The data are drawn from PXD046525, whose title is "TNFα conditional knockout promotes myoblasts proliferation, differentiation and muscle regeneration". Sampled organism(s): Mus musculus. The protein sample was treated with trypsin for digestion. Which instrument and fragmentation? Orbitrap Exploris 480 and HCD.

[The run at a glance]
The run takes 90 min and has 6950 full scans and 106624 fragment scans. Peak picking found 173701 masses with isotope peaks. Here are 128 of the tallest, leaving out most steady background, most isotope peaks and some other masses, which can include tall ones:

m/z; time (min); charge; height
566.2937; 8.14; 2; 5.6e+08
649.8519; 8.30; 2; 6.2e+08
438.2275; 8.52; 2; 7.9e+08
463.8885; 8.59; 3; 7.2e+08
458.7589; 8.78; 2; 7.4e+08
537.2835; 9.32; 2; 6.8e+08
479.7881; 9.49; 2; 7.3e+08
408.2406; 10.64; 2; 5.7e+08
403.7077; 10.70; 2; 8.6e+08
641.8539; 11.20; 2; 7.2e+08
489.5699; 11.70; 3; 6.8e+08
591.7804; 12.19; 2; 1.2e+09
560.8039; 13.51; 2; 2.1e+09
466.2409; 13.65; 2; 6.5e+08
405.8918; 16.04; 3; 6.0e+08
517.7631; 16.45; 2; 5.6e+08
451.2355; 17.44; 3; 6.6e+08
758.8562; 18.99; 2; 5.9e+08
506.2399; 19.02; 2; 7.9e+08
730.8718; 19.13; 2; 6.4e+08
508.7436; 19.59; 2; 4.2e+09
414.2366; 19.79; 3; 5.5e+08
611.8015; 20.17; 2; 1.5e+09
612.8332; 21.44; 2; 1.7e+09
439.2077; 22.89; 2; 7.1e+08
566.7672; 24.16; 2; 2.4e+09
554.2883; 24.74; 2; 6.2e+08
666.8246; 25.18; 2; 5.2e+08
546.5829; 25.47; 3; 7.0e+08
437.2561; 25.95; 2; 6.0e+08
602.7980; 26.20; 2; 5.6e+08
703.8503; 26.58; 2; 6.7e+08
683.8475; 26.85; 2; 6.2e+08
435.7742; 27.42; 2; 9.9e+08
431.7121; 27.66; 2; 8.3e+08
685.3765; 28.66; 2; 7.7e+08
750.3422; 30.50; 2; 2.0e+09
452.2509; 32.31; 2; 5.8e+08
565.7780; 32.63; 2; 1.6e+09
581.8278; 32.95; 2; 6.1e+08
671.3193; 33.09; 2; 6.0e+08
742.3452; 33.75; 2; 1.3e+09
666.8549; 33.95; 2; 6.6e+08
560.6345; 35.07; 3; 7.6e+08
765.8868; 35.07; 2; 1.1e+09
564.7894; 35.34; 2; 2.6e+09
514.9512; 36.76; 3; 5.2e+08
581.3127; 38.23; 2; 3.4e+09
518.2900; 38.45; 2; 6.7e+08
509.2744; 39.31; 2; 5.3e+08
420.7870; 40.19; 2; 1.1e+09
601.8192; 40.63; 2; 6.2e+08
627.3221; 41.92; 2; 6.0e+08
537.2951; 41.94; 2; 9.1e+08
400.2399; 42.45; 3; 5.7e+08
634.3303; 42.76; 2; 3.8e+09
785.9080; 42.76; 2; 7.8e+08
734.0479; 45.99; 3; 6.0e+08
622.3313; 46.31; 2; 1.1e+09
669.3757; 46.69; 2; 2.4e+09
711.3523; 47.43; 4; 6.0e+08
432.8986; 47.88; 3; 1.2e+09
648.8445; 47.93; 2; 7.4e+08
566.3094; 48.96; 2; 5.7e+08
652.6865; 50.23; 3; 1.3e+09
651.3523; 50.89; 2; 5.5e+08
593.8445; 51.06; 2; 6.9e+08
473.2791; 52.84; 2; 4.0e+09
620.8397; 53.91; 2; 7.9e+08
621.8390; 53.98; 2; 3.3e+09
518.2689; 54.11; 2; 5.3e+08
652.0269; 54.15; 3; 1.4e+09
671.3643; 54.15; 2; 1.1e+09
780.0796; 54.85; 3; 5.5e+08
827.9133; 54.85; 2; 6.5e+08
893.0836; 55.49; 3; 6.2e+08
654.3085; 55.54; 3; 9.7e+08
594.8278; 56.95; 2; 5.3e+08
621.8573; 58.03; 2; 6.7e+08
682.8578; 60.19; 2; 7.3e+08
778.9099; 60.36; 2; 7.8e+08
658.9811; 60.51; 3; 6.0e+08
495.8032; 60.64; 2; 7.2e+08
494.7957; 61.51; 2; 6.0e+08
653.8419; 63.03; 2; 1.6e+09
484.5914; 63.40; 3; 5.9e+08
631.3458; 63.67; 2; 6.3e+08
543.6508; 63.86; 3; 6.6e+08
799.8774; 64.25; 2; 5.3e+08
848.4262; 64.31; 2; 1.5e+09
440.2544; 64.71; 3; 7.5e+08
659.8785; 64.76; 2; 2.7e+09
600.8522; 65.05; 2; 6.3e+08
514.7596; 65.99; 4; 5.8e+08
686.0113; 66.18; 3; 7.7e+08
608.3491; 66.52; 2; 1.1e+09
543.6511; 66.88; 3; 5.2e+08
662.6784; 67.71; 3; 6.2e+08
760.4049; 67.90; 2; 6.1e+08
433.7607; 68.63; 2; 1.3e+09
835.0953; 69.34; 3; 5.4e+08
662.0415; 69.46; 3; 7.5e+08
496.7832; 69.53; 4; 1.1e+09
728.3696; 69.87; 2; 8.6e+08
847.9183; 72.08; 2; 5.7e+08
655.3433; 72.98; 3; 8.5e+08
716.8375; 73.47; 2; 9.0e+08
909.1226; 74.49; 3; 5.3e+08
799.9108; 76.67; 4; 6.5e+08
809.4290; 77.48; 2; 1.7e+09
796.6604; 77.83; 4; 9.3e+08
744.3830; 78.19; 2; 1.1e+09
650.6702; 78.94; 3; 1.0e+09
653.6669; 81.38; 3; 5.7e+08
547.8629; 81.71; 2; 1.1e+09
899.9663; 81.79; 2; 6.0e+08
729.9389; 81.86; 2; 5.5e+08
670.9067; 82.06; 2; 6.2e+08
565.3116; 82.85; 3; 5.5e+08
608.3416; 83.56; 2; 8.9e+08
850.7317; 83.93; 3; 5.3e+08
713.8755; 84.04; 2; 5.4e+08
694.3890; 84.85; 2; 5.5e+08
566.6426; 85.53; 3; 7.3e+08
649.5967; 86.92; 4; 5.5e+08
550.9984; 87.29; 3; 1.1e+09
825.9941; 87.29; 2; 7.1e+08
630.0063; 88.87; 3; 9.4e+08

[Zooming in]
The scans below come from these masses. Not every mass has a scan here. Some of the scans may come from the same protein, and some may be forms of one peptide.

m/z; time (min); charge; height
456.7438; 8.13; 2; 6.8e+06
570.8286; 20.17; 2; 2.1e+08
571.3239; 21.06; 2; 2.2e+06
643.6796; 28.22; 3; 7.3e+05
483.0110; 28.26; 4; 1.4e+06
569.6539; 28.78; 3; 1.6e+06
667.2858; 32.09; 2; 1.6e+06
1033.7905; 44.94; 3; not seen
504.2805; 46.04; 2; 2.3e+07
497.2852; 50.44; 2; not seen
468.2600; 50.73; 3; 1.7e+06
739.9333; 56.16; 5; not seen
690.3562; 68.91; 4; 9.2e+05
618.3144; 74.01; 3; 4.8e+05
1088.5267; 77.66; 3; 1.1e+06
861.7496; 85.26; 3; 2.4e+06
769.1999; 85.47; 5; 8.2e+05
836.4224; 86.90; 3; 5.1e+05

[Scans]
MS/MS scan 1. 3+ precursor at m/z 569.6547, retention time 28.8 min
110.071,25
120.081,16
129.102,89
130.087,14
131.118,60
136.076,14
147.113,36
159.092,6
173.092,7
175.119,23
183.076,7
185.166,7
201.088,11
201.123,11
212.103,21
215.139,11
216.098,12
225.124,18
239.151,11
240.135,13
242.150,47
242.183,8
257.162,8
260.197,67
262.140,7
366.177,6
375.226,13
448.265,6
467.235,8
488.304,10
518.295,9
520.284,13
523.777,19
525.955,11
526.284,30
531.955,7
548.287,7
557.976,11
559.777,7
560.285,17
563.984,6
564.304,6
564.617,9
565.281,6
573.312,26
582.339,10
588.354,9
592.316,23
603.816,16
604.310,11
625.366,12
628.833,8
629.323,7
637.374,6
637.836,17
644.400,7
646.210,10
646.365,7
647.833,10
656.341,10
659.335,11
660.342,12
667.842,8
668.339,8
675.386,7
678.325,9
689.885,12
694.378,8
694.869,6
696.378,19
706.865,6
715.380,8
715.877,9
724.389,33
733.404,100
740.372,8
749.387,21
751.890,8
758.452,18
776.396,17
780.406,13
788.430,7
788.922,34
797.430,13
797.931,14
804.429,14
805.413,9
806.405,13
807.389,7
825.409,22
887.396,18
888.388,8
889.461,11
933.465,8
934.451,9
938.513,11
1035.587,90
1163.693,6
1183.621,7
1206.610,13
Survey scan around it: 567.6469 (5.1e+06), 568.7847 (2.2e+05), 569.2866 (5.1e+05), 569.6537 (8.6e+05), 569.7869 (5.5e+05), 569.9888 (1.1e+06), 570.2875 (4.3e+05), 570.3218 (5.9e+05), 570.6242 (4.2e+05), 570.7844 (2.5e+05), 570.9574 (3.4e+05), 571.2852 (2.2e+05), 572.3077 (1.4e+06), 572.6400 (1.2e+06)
Ion assignments:
- 147.113: y1
- 260.197: y2
- 375.226: y3
- 488.304: y4
- 625.366: y5
- 938.513: y8
- 1035.587: y9
- 518.295: y9²⁺
- 1163.693: y10
- 582.339: y10²⁺
- 646.365: y11²⁺
- 689.885: y12²⁺
- 733.404: y13²⁺
- 797.430: y14²⁺
- 531.955: y14³⁺
- 242.150: b2
- 724.389: b13²⁺
- 129.102: y1-H2O
- 130.087: y1-NH3
- 637.374: y11-H2O²⁺
- 788.430: y14-H2O²⁺
- 788.922: y14-NH3²⁺
- 225.124: b2-NH3
- 715.380: b13-H2O²⁺
- 715.877: b13-NH3²⁺
- 563.984: parent-NH3³⁺
- 366.177: internal HLD
- 110.071: imm. H
- 797.931: y14²⁺ isotope
Top hit: LQSSQKPLEAHLDLK (prob. 99%)
From: Interferon activated gene 207 (Ifi207, E9Q3L4)

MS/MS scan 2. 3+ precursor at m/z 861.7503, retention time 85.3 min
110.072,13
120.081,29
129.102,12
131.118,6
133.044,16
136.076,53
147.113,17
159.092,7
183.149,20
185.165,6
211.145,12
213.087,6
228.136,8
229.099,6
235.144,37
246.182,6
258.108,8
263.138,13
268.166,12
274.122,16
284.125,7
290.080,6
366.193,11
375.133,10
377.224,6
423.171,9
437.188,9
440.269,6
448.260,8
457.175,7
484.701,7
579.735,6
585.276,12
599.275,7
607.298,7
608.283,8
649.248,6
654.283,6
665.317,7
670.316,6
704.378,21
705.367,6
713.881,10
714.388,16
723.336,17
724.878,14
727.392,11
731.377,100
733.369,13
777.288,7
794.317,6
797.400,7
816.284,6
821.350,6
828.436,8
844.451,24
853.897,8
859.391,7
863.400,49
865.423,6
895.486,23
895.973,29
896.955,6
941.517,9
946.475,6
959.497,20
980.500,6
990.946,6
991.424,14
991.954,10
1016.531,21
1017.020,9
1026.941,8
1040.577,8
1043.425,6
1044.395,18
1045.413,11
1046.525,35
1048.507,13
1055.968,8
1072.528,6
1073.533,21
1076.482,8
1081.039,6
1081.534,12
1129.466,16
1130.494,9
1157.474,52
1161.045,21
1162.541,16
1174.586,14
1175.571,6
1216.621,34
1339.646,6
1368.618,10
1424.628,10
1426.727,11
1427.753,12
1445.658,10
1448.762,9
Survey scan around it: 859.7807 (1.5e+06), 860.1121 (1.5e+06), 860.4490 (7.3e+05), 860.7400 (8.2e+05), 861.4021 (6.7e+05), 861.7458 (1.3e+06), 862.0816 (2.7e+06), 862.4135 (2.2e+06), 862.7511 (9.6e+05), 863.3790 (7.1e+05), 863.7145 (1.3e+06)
Ion assignments:
- 147.113: y1
- 246.182: y2
- 377.224: y3
- 448.260: y4
- 731.377: y7
- 366.193: y7²⁺
- 844.451: y8
- 959.497: y9
- 1046.525: y10
- 1216.621: y12
- 713.881: y14²⁺
- 1081.039: y20²⁺
- 1161.045: y21²⁺
- 263.138: b2
- 423.171: b3
- 816.284: b6
- 1044.395: b8
- 1157.474: b9
- 1424.628: b12
- 129.102: y1-H2O
- 705.367: y14-NH3²⁺
- 1072.528: y20-NH3²⁺
- 235.144: a2
- 258.108: internal GEA
- 268.166: internal PIG
- 284.125: internal PGE
- 585.276: internal PGEAMV
- 133.044: imm. C(cam)
- 136.076: imm. Y
- 714.388: y14²⁺ isotope
- 1081.534: y20²⁺ isotope
Top hit: VYC[Carbamidomethyl]ENQPMLPIGLSDIPGEAMVK with a sodium ion in place of a proton (+21.982 Da); the site is not settled (prob. 90%)
From: Casein kinase II subunit beta (Csnk2b, P67871)

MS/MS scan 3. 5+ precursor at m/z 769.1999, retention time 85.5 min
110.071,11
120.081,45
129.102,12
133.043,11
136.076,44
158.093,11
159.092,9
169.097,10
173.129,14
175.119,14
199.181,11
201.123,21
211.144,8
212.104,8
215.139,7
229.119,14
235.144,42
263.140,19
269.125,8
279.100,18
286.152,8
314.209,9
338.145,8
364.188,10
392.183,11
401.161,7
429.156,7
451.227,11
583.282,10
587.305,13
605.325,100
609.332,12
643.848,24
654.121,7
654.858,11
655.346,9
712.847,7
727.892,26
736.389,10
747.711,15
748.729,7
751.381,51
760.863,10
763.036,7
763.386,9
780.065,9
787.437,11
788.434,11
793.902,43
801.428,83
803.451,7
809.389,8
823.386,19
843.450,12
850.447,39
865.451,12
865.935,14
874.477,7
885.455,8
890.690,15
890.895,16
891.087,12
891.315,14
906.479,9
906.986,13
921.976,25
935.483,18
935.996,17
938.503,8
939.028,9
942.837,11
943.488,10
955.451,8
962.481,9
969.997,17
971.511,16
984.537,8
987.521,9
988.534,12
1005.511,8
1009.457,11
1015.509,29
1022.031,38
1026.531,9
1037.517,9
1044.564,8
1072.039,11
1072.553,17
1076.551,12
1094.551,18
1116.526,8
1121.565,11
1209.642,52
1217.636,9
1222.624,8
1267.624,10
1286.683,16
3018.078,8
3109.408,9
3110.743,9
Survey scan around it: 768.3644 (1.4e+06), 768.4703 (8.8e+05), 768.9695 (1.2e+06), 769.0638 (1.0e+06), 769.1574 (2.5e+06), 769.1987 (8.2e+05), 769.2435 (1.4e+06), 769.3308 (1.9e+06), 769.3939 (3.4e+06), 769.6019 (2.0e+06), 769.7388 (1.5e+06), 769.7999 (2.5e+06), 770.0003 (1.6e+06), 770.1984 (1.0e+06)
Ion assignments:
- 885.455: y7
- 984.537: y8
- 1209.642: y10
- 605.325: y10²⁺
- 654.858: y11²⁺
- 736.389: y12²⁺
- 793.902: y13²⁺
- 850.447: y14²⁺
- 1072.553: y19²⁺
- 747.711: y20³⁺
- 1026.531: y28³⁺
- 451.227: b4
- 587.305: b12²⁺
- 1286.683: b13
- 643.848: b13²⁺
- 727.892: b15²⁺
- 801.428: b16²⁺
- 906.986: b19²⁺
- 935.483: b20²⁺
- 1015.509: b21²⁺
- 1072.039: b22²⁺
- 1267.624: b25²⁺
- 129.102: y1-H2O
- 215.139: a2
- 169.097: internal PA
- 201.123: internal ID-CO
- 211.144: internal IP
- 212.104: internal PGG
- 229.119: internal ID
- 235.144: internal YV-CO
- 263.140: internal YV
- 269.125: internal PGGG
- 279.100: internal DY
- 338.145: internal EHA
- 392.183: internal IDY
- 429.156: internal PGGGC[Carbamidomethyl]
- 110.071: imm. H
- 120.081: imm. F
- 133.043: imm. C(cam)
- 136.076: imm. Y
Top hit: IEHALGGSSALHIPAFPGGGC[Carbamidomethyl]LIDYVPQVC[Carbamidomethyl]HLLTNK (prob. 90%)
From: BRISC and BRCA1-A complex member 2 (Babam2, Q8K3W0)

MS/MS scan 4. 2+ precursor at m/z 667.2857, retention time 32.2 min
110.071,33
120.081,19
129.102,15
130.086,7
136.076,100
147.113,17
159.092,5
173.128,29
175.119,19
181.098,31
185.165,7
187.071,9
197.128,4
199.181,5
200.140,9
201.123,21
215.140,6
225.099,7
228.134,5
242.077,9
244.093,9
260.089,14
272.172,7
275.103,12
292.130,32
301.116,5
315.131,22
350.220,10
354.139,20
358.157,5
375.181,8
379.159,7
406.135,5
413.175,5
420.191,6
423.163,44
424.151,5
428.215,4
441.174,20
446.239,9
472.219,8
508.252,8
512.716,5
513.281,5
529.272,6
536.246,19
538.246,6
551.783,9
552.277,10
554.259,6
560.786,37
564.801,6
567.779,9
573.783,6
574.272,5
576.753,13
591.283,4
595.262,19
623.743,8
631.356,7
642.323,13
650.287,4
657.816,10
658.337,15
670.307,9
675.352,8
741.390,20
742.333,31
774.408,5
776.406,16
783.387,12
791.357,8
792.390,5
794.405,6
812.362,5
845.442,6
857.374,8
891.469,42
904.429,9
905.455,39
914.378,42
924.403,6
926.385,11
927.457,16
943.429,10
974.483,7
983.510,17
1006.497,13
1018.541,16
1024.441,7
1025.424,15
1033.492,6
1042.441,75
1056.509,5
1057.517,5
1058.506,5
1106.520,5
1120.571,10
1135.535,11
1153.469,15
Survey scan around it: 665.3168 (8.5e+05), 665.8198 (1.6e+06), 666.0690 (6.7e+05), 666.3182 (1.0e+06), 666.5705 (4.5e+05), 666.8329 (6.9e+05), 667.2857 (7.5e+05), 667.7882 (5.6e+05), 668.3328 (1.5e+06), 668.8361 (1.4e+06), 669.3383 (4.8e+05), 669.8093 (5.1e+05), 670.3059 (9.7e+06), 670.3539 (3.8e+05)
Ion assignments:
- 175.119: y1
- 272.172: y2
- 375.181: y3
- 538.246: y4
- 595.262: y5
- 742.333: y6
- 857.374: y7
- 914.378: y8
- 1042.441: y9
- 292.130: b2
- 420.191: b3
- 358.157: y3-NH3
- 1024.441: y9-H2O
- 1025.424: y9-NH3
- 512.716: y9-H2O²⁺
- 1153.469: y10-NH3
- 576.753: y10-H2O²⁺
- 275.103: b2-NH3
- 301.116: internal QGD
- 120.081: imm. F
- 136.076: imm. Y
Top hit: YQQGDFGYCPR (prob. 99%)
From: Casein kinase II subunit beta (Csnk2b, P67871)

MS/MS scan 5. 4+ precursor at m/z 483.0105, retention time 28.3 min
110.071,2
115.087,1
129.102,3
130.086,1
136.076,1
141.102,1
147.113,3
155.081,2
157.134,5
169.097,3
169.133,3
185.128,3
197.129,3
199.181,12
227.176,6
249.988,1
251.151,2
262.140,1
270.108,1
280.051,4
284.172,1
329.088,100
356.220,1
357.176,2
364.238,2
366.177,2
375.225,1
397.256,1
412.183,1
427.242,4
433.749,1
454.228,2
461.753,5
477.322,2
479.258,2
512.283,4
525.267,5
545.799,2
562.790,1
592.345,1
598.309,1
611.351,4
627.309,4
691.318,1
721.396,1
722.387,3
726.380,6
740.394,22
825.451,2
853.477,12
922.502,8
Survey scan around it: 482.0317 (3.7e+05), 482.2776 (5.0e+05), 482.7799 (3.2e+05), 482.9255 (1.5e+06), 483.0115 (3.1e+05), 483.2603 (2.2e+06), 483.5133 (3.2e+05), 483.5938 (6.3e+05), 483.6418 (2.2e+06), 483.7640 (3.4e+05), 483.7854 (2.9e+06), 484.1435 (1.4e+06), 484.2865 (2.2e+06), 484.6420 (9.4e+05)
Ion assignments:
- 147.113: y1
- 562.790: y10²⁺
- 598.309: y11²⁺
- 251.151: b2
- 364.238: b3
- 477.322: b4
- 129.102: y1-H2O
- 130.086: y1-NH3
- 110.071: imm. H
Top hit: HLLIQEADTTSHHLSVK (prob. 90%)
From: A disintegrin and metalloproteinase with thrombospondin motifs 2 (Adamts2, Q8C9W3)
Further peaks fit a co-eluting peptide: ILEVHIDK (2+, m/z 483.79): b2 227.176, y2 262.140, b3 356.220, y3 375.225, y4 512.283, b5 592.345, y5 611.351, y6 740.394, y7 853.477

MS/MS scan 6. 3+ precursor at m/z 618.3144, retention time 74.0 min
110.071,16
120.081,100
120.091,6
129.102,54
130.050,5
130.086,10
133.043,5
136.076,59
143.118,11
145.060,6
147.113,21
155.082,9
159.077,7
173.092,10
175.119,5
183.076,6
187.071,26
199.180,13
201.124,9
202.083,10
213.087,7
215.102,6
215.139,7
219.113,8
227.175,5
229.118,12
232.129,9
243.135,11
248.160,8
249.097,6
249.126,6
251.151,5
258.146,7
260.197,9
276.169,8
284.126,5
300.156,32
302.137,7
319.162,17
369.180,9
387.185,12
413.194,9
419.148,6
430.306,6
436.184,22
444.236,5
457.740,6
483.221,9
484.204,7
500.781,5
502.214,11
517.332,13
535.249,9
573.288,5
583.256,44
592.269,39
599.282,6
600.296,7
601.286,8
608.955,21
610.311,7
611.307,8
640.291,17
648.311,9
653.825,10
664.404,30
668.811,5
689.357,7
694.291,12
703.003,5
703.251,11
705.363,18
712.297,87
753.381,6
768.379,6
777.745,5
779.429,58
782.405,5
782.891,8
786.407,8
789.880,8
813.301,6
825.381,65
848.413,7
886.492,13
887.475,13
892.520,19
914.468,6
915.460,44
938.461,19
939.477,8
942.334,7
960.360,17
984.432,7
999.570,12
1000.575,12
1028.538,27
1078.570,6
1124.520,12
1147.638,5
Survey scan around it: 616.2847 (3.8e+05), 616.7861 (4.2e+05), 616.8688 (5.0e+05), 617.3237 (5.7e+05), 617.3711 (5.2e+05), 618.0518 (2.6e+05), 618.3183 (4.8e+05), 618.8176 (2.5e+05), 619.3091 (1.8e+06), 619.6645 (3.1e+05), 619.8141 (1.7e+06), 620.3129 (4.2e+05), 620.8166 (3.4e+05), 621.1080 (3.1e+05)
Ion assignments:
- 147.113: y1
- 436.184: y3
- 583.256: y4
- 712.297: y5
- 825.381: y6
- 413.194: y6²⁺
- 938.461: y7
- 1124.520: y9
- 276.169: b2
- 786.407: b8
- 915.460: b9
- 1028.538: b10
- 129.102: y1-H2O
- 130.086: y1-NH3
- 258.146: y2-H2O
- 694.291: y5-H2O
- 610.311: y10-H2O²⁺
- 599.282: b6-NH3
- 284.126: internal PDA
- 300.156: internal LGE
- 120.081: imm. F
- 133.043: imm. C(cam)
Top hit: FKPDAGLGELIEFC[Carbamidomethyl]EK (prob. 90%)
From: Interferon activated gene 207 (Ifi207, E9Q3L4)

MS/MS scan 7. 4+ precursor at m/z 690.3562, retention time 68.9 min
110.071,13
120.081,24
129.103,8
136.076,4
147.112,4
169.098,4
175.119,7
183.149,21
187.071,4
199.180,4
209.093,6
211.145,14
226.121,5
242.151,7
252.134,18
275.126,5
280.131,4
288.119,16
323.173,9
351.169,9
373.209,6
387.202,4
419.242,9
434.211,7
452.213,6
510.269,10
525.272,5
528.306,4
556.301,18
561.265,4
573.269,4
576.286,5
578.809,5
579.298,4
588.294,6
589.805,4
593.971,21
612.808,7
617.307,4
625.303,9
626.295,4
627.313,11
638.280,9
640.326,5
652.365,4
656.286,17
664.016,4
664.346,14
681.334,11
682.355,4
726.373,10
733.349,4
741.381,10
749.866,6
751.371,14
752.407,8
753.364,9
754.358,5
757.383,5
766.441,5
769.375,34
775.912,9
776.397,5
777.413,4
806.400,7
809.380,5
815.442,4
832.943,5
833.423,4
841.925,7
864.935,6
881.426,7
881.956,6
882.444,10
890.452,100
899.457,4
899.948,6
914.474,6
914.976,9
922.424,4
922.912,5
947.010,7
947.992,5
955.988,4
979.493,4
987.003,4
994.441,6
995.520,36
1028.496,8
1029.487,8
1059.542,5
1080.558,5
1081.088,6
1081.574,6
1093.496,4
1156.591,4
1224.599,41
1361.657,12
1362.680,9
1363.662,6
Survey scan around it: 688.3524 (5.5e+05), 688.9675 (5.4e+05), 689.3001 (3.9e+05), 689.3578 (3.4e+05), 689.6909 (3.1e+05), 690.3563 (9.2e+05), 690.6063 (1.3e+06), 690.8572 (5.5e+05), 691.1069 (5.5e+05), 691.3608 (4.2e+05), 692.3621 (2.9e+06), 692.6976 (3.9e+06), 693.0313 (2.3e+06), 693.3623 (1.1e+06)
Ion assignments:
- 175.119: y1
- 510.269: y4
- 625.303: y5
- 753.364: y6
- 881.426: y7
- 1028.496: y8
- 1224.599: y10
- 612.808: y10²⁺
- 1361.657: y11
- 681.334: y11²⁺
- 749.866: y12²⁺
- 806.400: y13²⁺
- 841.925: y14²⁺
- 890.452: y15²⁺
- 593.971: y15³⁺
- 947.010: y16²⁺
- 995.520: y17²⁺
- 664.016: y17³⁺
- 1080.558: y19²⁺
- 656.286: b7
- 769.375: b8
- 979.493: b10
- 833.423: y14-NH3²⁺
- 987.003: y17-NH3²⁺
- 209.093: b2-H2O
- 280.131: b3-H2O
- 351.169: b4-H2O
- 452.213: b5-H2O
- 638.280: b7-H2O
- 751.371: b8-H2O
- 741.381: a8
- 169.098: internal PA
- 183.149: internal LP-CO
- 187.071: internal EG
- 211.145: internal LP
- 275.126: internal HH
- 288.119: internal TEG
- 419.242: internal PALH
- 556.301: internal PALHH
- 110.071: imm. H
- 120.081: imm. F
Top hit: EPAATEGLPLPALHHPVFQQDSFTR (prob. 99%)
From: Methylated-DNA--protein-cysteine methyltransferase (Mgmt, P26187)

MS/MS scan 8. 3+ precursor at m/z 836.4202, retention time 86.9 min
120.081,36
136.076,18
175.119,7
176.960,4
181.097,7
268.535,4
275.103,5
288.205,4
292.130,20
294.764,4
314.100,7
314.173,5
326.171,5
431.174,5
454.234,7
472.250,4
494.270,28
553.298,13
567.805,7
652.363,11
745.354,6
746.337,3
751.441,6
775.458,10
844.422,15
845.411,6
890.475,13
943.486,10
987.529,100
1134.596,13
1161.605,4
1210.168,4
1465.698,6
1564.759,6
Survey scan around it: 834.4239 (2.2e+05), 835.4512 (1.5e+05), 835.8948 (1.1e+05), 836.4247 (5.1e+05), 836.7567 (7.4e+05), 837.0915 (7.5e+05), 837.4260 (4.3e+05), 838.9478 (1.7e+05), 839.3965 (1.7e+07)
Ion assignments:
- 175.119: y1
- 288.205: y2
- 775.458: y6
- 890.475: y7
- 987.529: y8
- 494.270: y8²⁺
- 1134.596: y9
- 567.805: y9²⁺
- 1465.698: y12
- 1564.759: y13
- 292.130: b2
- 745.354: b6
- 844.422: b7
- 943.486: b8
- 275.103: b2-NH3
- 314.173: internal VVD
- 326.171: internal PLD
- 454.234: internal QPLD
- 553.298: internal PLDQV
- 652.363: internal PLDQVV
- 120.081: imm. F
- 136.076: imm. Y
Top hit: YQPLDQVVVDDTFPDC[Carbamidomethyl]TLLLR (prob. 99%)
From: Ribonuclease H2 subunit B (Rnaseh2b, Q80ZV0)

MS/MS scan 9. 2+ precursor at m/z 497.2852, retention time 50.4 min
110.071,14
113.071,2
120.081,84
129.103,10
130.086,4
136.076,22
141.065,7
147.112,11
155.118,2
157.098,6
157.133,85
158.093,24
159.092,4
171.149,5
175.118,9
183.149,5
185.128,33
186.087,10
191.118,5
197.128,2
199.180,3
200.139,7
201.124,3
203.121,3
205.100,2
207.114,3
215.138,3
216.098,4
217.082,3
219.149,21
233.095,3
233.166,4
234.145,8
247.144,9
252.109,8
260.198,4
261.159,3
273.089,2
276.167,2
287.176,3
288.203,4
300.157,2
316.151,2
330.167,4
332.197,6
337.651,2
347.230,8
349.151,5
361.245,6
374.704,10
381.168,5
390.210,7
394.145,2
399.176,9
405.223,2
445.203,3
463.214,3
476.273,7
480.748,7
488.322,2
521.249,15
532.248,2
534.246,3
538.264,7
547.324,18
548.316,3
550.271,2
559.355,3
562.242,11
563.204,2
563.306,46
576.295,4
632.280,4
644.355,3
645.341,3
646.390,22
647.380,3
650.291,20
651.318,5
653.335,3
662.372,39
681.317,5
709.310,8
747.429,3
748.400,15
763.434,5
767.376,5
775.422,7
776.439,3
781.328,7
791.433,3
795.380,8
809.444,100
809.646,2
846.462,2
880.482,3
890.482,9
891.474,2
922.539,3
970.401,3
Ion assignments:
- 147.112: y1
- 234.145: y2
- 347.230: y3
- 747.429: y7
- 247.144: b2
- 463.214: b4
- 534.246: b5
- 129.103: y1-H2O
- 130.086: y1-NH3
- 445.203: b4-H2O
- 219.149: a2
- 120.081: imm. F
Top hit: VFDTALISK (prob. 98%)
From: Interferon activated gene 207 (Ifi207, E9Q3L4)
Further peaks fit a co-eluting peptide: NAYVWTLK (2+, m/z 497.77): b2 186.087, y2 260.198, b3 349.151, y3 361.245, y4 547.324, y5 646.390

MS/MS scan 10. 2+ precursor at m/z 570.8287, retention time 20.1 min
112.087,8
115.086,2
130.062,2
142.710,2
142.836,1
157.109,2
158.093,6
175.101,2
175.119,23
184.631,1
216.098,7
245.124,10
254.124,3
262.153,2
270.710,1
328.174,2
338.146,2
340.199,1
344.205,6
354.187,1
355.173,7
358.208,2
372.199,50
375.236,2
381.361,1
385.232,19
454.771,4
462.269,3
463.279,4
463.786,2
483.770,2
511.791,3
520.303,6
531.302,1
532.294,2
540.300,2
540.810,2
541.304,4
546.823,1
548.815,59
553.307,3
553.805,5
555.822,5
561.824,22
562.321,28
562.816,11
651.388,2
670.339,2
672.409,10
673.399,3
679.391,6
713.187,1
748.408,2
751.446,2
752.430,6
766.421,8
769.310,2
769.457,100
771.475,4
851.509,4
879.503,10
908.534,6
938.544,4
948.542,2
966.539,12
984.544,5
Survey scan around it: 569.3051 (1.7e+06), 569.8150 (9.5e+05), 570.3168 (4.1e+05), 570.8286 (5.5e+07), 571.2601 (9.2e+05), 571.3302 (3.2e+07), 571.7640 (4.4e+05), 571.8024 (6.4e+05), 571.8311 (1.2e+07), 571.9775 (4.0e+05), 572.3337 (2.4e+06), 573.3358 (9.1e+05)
Ion assignments:
- 175.119: y1
- 262.153: y2
- 375.236: y3
- 462.269: y4
- 672.409: y6
- 769.457: y7
- 385.232: y7²⁺
- 463.279: y8²⁺
- 520.303: y9²⁺
- 216.098: b2
- 372.199: b3
- 679.391: b6
- 340.199: b6²⁺
- 766.421: b7
- 879.503: b8
- 966.539: b9
- 483.770: b9²⁺
- 157.109: y1-H2O
- 158.093: y1-NH3
- 245.124: y2-NH3
- 358.208: y3-NH3
- 751.446: y7-H2O
- 752.430: y7-NH3
- 908.534: y8-NH3
- 454.771: y8-NH3²⁺
- 511.791: y9-NH3²⁺
- 354.187: b3-H2O
- 355.173: b3-NH3
- 748.408: b7-H2O
- 344.205: a3
- 851.509: a8
- 938.544: a9
- 561.824: parent-H2O²⁺
- 562.321: parent-NH3²⁺
- 112.087: imm. R-NH3
Top hit: TNRPPLSLSR (prob. 99%)
From: Large ribosomal subunit protein eL18 (Rpl18, P35980)

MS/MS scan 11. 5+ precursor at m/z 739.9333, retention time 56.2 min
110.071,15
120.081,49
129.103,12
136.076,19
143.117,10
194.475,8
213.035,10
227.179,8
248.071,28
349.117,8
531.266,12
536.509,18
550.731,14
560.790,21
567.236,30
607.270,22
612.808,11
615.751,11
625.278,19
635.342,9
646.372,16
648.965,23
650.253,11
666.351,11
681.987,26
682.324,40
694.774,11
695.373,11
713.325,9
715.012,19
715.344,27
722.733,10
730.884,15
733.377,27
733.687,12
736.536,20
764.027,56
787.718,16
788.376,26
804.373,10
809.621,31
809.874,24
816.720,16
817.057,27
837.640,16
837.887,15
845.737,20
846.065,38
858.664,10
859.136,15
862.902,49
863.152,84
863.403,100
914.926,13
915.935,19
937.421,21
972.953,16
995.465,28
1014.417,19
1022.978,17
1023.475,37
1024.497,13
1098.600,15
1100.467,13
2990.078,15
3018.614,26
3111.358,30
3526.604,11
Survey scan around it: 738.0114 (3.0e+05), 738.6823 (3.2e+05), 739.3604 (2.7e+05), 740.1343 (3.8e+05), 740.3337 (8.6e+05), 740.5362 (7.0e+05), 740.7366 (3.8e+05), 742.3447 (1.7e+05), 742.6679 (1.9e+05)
Ion assignments:
- 531.266: y5
- 1100.467: y10
- 550.731: y10²⁺
- 607.270: y11²⁺
- 804.373: y15²⁺
- 937.421: y17²⁺
- 625.278: y17³⁺
- 972.953: y18²⁺
- 648.965: y18³⁺
- 681.987: y19³⁺
- 715.012: y20³⁺
- 764.027: y21³⁺
- 787.718: y22³⁺
- 816.720: y23³⁺
- 845.737: y24³⁺
- 248.071: b2
- 349.117: b3
- 615.751: b11-H2O²⁺
- 694.774: b13-H2O²⁺
- 736.536: parent-NH3⁵⁺
- 110.071: imm. H
- 120.081: imm. F
- 682.324: y19³⁺ isotope
- 715.344: y20³⁺ isotope
- 817.057: y23³⁺ isotope
- 846.065: y24³⁺ isotope
Top hit: SC[Carbamidomethyl]TLNHEDGFSSAFVVAHETGHVLGMEHDGQGNR (prob. 90%)
From: A disintegrin and metalloproteinase with thrombospondin motifs 2 (Adamts2, Q8C9W3)

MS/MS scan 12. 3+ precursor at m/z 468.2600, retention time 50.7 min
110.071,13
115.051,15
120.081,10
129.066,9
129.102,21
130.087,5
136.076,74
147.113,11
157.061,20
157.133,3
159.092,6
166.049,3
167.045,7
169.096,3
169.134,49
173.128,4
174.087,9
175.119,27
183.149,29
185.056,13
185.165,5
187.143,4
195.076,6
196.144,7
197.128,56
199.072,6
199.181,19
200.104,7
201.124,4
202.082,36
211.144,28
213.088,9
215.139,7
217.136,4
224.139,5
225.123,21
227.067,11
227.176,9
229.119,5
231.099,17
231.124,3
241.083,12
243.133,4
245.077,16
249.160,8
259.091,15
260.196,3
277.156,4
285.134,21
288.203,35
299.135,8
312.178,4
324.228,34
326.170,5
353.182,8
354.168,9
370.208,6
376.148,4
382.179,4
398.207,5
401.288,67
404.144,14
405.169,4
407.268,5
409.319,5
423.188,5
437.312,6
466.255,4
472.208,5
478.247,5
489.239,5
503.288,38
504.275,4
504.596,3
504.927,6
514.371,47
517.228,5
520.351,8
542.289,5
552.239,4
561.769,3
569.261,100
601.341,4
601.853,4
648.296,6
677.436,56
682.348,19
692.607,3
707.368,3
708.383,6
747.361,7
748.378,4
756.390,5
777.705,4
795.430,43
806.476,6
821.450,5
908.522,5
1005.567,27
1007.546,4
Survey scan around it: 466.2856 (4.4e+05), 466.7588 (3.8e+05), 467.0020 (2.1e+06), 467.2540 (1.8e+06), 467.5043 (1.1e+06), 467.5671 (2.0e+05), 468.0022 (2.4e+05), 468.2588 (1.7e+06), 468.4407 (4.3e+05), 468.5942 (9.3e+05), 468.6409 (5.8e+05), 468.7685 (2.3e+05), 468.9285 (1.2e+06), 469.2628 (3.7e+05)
Ion assignments:
- 175.119: y1
- 312.178: y2
- 472.208: y3
- 569.261: y4
- 285.134: y4²⁺
- 682.348: y5
- 795.430: y6
- 908.522: y7
- 1005.567: y8
- 503.288: y8²⁺
- 601.341: y10²⁺
- 202.082: b2
- 299.135: b3
- 398.207: b4
- 552.239: y4-NH3
- 185.056: b2-NH3
- 174.087: a2
- 370.208: a4
- 324.228: internal PIL
- 407.268: internal PVPI
- 437.312: internal PILI
- 520.351: internal PVPIL
- 110.071: imm. H
Top hit: SNPVPILIPC[Carbamidomethyl]HR (prob. 99%)
From: Methylated-DNA--protein-cysteine methyltransferase (Mgmt, P26187)

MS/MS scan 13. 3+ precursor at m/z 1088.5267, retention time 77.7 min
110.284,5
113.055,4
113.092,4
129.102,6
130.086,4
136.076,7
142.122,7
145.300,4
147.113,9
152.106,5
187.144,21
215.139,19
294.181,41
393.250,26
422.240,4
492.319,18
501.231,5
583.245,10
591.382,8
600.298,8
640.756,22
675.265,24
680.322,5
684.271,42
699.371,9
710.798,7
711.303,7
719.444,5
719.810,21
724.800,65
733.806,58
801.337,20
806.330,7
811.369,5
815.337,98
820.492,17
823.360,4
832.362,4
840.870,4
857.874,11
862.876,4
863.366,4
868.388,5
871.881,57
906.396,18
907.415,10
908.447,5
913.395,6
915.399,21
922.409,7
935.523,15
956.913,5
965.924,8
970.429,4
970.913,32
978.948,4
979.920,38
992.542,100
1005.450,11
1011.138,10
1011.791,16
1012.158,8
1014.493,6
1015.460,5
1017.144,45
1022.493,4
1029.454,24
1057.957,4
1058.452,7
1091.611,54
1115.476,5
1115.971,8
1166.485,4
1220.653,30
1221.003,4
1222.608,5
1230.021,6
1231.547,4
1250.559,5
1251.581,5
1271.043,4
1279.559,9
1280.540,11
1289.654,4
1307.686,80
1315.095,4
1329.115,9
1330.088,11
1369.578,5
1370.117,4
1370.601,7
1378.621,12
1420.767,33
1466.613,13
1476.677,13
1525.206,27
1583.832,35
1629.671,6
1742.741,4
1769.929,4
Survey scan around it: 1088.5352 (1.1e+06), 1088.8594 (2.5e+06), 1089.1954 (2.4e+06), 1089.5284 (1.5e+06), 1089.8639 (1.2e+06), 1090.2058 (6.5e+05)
Ion assignments:
- 147.113: y1
- 294.181: y2
- 393.250: y3
- 492.319: y4
- 591.382: y5
- 719.444: y6
- 820.492: y7
- 935.523: y8
- 992.542: y9
- 1091.611: y10
- 1220.653: y11
- 1307.686: y12
- 1420.767: y13
- 1583.832: y14
- 1769.929: y16
- 1378.621: y24²⁺
- 1476.677: y26²⁺
- 1525.206: y27²⁺
- 1017.144: y27³⁺
- 215.139: b2
- 840.870: b15²⁺
- 922.409: b16²⁺
- 978.948: b17²⁺
- 129.102: y1-H2O
- 130.086: y1-NH3
- 1014.493: y18-NH3²⁺
- 1370.117: y24-NH3²⁺
- 832.362: b15-NH3²⁺
- 913.395: b16-H2O²⁺
- 970.429: b17-NH3²⁺
- 187.144: a2
- 422.240: internal PPVQ
- 680.322: internal PPVQEE
- 136.076: imm. Y
Top hit: LTPPVQEEMGHC[Carbamidomethyl]DSVYLSEVGDTQVVVFK (prob. 99%)
From: T-complex protein 1 subunit theta (Cct8, P42932)

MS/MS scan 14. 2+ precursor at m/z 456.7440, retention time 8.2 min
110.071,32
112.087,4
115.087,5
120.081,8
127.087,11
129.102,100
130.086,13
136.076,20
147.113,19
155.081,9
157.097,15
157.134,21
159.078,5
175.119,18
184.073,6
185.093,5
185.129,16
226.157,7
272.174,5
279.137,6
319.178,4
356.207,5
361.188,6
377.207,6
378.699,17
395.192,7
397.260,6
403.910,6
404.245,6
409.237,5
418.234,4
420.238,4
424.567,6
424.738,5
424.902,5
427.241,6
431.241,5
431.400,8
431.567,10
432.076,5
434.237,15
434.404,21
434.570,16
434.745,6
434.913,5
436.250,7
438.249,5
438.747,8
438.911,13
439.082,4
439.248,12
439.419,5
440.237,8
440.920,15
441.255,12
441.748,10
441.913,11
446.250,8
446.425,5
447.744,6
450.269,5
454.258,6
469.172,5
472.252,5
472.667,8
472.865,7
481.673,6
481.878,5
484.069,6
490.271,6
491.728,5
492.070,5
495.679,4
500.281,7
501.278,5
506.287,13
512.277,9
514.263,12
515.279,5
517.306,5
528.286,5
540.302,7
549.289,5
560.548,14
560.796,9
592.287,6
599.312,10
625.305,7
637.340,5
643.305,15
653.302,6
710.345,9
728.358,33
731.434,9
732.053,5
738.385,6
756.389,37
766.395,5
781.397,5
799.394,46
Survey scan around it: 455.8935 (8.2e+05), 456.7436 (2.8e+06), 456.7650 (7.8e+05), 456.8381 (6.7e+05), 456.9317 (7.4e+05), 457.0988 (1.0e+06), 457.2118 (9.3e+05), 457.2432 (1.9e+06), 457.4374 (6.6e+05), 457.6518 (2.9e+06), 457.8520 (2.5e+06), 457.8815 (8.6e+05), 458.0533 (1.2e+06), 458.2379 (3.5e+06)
Ion assignments:
- 147.113: y1
- 377.207: y3
- 514.263: y4
- 643.305: y5
- 756.389: y6
- 378.699: y6²⁺
- 157.097: b2
- 130.086: y1-NH3
- 738.385: y6-H2O
- 129.102: a2
- 110.071: imm. H
Top hit: GVLEHTEK (prob. 99%)
From: Synaptosomal-associated protein 29 (Snap29, Q9ERB0)

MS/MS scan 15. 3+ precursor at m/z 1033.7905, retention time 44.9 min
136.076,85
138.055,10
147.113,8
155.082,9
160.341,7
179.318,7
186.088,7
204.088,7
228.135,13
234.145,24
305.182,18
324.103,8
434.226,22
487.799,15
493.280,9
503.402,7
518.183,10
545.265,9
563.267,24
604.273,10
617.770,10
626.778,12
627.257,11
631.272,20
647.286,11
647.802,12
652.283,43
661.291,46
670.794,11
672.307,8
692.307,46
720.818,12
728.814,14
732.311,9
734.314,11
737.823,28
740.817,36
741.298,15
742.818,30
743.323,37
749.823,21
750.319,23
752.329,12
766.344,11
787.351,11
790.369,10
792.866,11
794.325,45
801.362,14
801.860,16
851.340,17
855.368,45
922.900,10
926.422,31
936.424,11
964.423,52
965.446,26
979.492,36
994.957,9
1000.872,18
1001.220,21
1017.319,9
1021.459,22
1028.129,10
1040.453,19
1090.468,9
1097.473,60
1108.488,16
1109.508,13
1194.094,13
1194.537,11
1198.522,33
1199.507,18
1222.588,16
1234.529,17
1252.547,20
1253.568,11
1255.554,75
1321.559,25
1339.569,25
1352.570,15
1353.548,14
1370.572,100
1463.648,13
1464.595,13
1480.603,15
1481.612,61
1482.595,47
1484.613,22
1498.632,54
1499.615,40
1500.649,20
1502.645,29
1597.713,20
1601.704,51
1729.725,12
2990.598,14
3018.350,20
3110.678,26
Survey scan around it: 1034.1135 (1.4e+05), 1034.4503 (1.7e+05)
Ion assignments:
- 147.113: y1
- 234.145: y2
- 305.182: y3
- 434.226: y4
- 563.267: y5
- 692.307: y6
- 855.368: y7
- 926.422: y8
- 1040.453: y9
- 1097.473: y10
- 1198.522: y11
- 1255.554: y12
- 1370.572: y13
- 1498.632: y14
- 749.823: y14²⁺
- 1597.713: y15
- 324.103: b2
- 518.183: b4
- 631.272: b5
- 794.325: b6
- 851.340: b7
- 964.423: b8
- 1021.459: b9
- 1108.488: b10
- 1252.547: b12
- 626.778: b12²⁺
- 1339.569: b13
- 1502.645: b14
- 1601.704: b15
- 801.362: b15²⁺
- 922.900: b17²⁺
- 545.265: y5-H2O
- 1352.570: y13-H2O
- 1353.548: y13-NH3
- 1480.603: y14-H2O
- 1481.612: y14-NH3
- 740.817: y14-H2O²⁺
- 741.298: y14-NH3²⁺
- 1090.468: b10-H2O
- 1234.529: b12-H2O
- 617.770: b12-H2O²⁺
- 1321.559: b13-H2O
- 661.291: b13-H2O²⁺
- 1484.613: b14-H2O
- 742.818: b14-H2O²⁺
- 186.088: internal NA
- 228.135: internal VQ
- 136.076: imm. Y
- 743.323: b14-H2O²⁺ isotope
- 750.319: y14²⁺ isotope
- 801.860: b15²⁺ isotope
Top hit: YC[Carbamidomethyl]GHLYGLGSGSSYVQN[Deamidated]GTGNAYEEEASK (prob. 90%)
From: CCR4-NOT transcription complex subunit 7 (Cnot7, Q60809)

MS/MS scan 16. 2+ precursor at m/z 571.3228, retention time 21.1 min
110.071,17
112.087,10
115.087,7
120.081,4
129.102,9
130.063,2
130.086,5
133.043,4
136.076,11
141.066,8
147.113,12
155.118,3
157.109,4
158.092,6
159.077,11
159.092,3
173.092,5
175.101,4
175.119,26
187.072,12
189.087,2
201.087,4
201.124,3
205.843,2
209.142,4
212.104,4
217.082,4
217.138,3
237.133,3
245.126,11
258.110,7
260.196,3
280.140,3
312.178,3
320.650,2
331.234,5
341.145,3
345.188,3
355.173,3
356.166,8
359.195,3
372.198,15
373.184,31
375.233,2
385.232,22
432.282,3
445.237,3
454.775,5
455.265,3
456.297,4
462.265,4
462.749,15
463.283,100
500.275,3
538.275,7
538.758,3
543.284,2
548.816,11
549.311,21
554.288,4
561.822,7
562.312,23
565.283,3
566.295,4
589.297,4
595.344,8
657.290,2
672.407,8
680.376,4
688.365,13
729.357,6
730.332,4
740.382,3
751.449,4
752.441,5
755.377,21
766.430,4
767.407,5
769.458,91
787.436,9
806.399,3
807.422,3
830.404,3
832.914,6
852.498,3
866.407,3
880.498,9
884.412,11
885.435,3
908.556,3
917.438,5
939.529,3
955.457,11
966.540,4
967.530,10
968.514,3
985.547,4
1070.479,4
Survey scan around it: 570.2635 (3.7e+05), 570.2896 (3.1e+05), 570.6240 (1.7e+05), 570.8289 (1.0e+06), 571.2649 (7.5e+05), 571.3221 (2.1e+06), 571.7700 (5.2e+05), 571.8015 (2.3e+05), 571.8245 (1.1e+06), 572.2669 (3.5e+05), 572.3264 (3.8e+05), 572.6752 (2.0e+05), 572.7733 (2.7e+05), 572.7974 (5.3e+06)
Against scan 10, this peptide measures about 0.99 Da heavier. The peaks in common include that scan's y1, y3, y4, y6, y7, y7²⁺ and y8²⁺. Shifted by that mass: scan 10's b2 to 217.082, b3 to 373.184, b6 to 680.376, b7 to 767.407, b8 to 880.498.
Ion assignments:
- 175.119: y1
- 375.233: y3
- 462.265: y4
- 672.407: y6
- 769.458: y7
- 385.232: y7²⁺
- 463.283: y8²⁺
- 217.082: b2
- 373.184: b3
- 680.376: b6
- 767.407: b7
- 880.498: b8
- 967.530: b9
- 157.109: y1-H2O
- 158.092: y1-NH3
- 245.126: y2-NH3
- 445.237: y4-NH3
- 751.449: y7-H2O
- 752.441: y7-NH3
- 454.775: y8-NH3²⁺
- 355.173: b3-H2O
- 189.087: a2
- 345.188: a3
- 852.498: a8
- 939.529: a9
- 562.312: parent-H2O²⁺
- 201.124: internal LS
- 595.344: internal PPLSLS
- 112.087: imm. R-NH3
Top hit: TN[Deamidated]RPPLSLSR (prob. 99%)
From: Large ribosomal subunit protein eL18 (Rpl18, P35980)

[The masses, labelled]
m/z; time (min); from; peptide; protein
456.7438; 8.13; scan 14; GVLEHTEK; Snap29
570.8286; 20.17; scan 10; TNRPPLSLSR; Rpl18
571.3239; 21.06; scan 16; TN[Deamidated]RPPLSLSR; Rpl18
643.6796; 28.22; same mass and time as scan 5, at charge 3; HLLIQEADTTSHHLSVK; Adamts2
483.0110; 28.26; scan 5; HLLIQEADTTSHHLSVK; Adamts2
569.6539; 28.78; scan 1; LQSSQKPLEAHLDLK; Ifi207
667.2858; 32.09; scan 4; YQQGDFGYCPR; Csnk2b
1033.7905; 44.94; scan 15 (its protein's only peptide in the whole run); YC[Carbamidomethyl]GHLYGLGSGSSYVQN[Deamidated]GTGNAYEEEASK; Cnot7 (rests on one peptide)
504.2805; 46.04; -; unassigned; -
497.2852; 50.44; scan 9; VFDTALISK; Ifi207
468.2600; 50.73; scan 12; SNPVPILIPC[Carbamidomethyl]HR; Mgmt
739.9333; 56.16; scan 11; SC[Carbamidomethyl]TLNHEDGFSSAFVVAHETGHVLGMEHDGQGNR; Adamts2
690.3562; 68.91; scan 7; EPAATEGLPLPALHHPVFQQDSFTR; Mgmt
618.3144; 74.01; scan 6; FKPDAGLGELIEFC[Carbamidomethyl]EK; Ifi207
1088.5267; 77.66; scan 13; LTPPVQEEMGHC[Carbamidomethyl]DSVYLSEVGDTQVVVFK; Cct8
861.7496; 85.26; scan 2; VYC[Carbamidomethyl]ENQPMLPIGLSDIPGEAMVK and a sodium ion in place of a proton (+21.982 Da), position not fixed by the fragments; Csnk2b
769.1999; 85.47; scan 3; IEHALGGSSALHIPAFPGGGC[Carbamidomethyl]LIDYVPQVC[Carbamidomethyl]HLLTNK; Babam2
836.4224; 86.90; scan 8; YQPLDQVVVDDTFPDC[Carbamidomethyl]TLLLR; Rnaseh2b

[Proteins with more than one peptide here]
- Scans 1, 6 and 9: 3 peptides of Interferon activated gene 207 (Ifi207, E9Q3L4). These scans cover residues 56-71, 270-284 and 829-837 of its 978 residues.
- Scans 2 and 4: 2 peptides of Casein kinase II subunit beta (Csnk2b, P67871). These scans cover residues 101-134 of its 215 residues.
- Scans 5 and 11: 2 peptides of A disintegrin and metalloproteinase with thrombospondin motifs 2 (Adamts2, Q8C9W3). These scans cover residues 392-425 and 751-767 of its 1213 residues.
- Scans 7 and 12: 2 peptides of Methylated-DNA--protein-cysteine methyltransferase (Mgmt, P26187). These scans cover residues 76-100 and 140-151 of its 211 residues.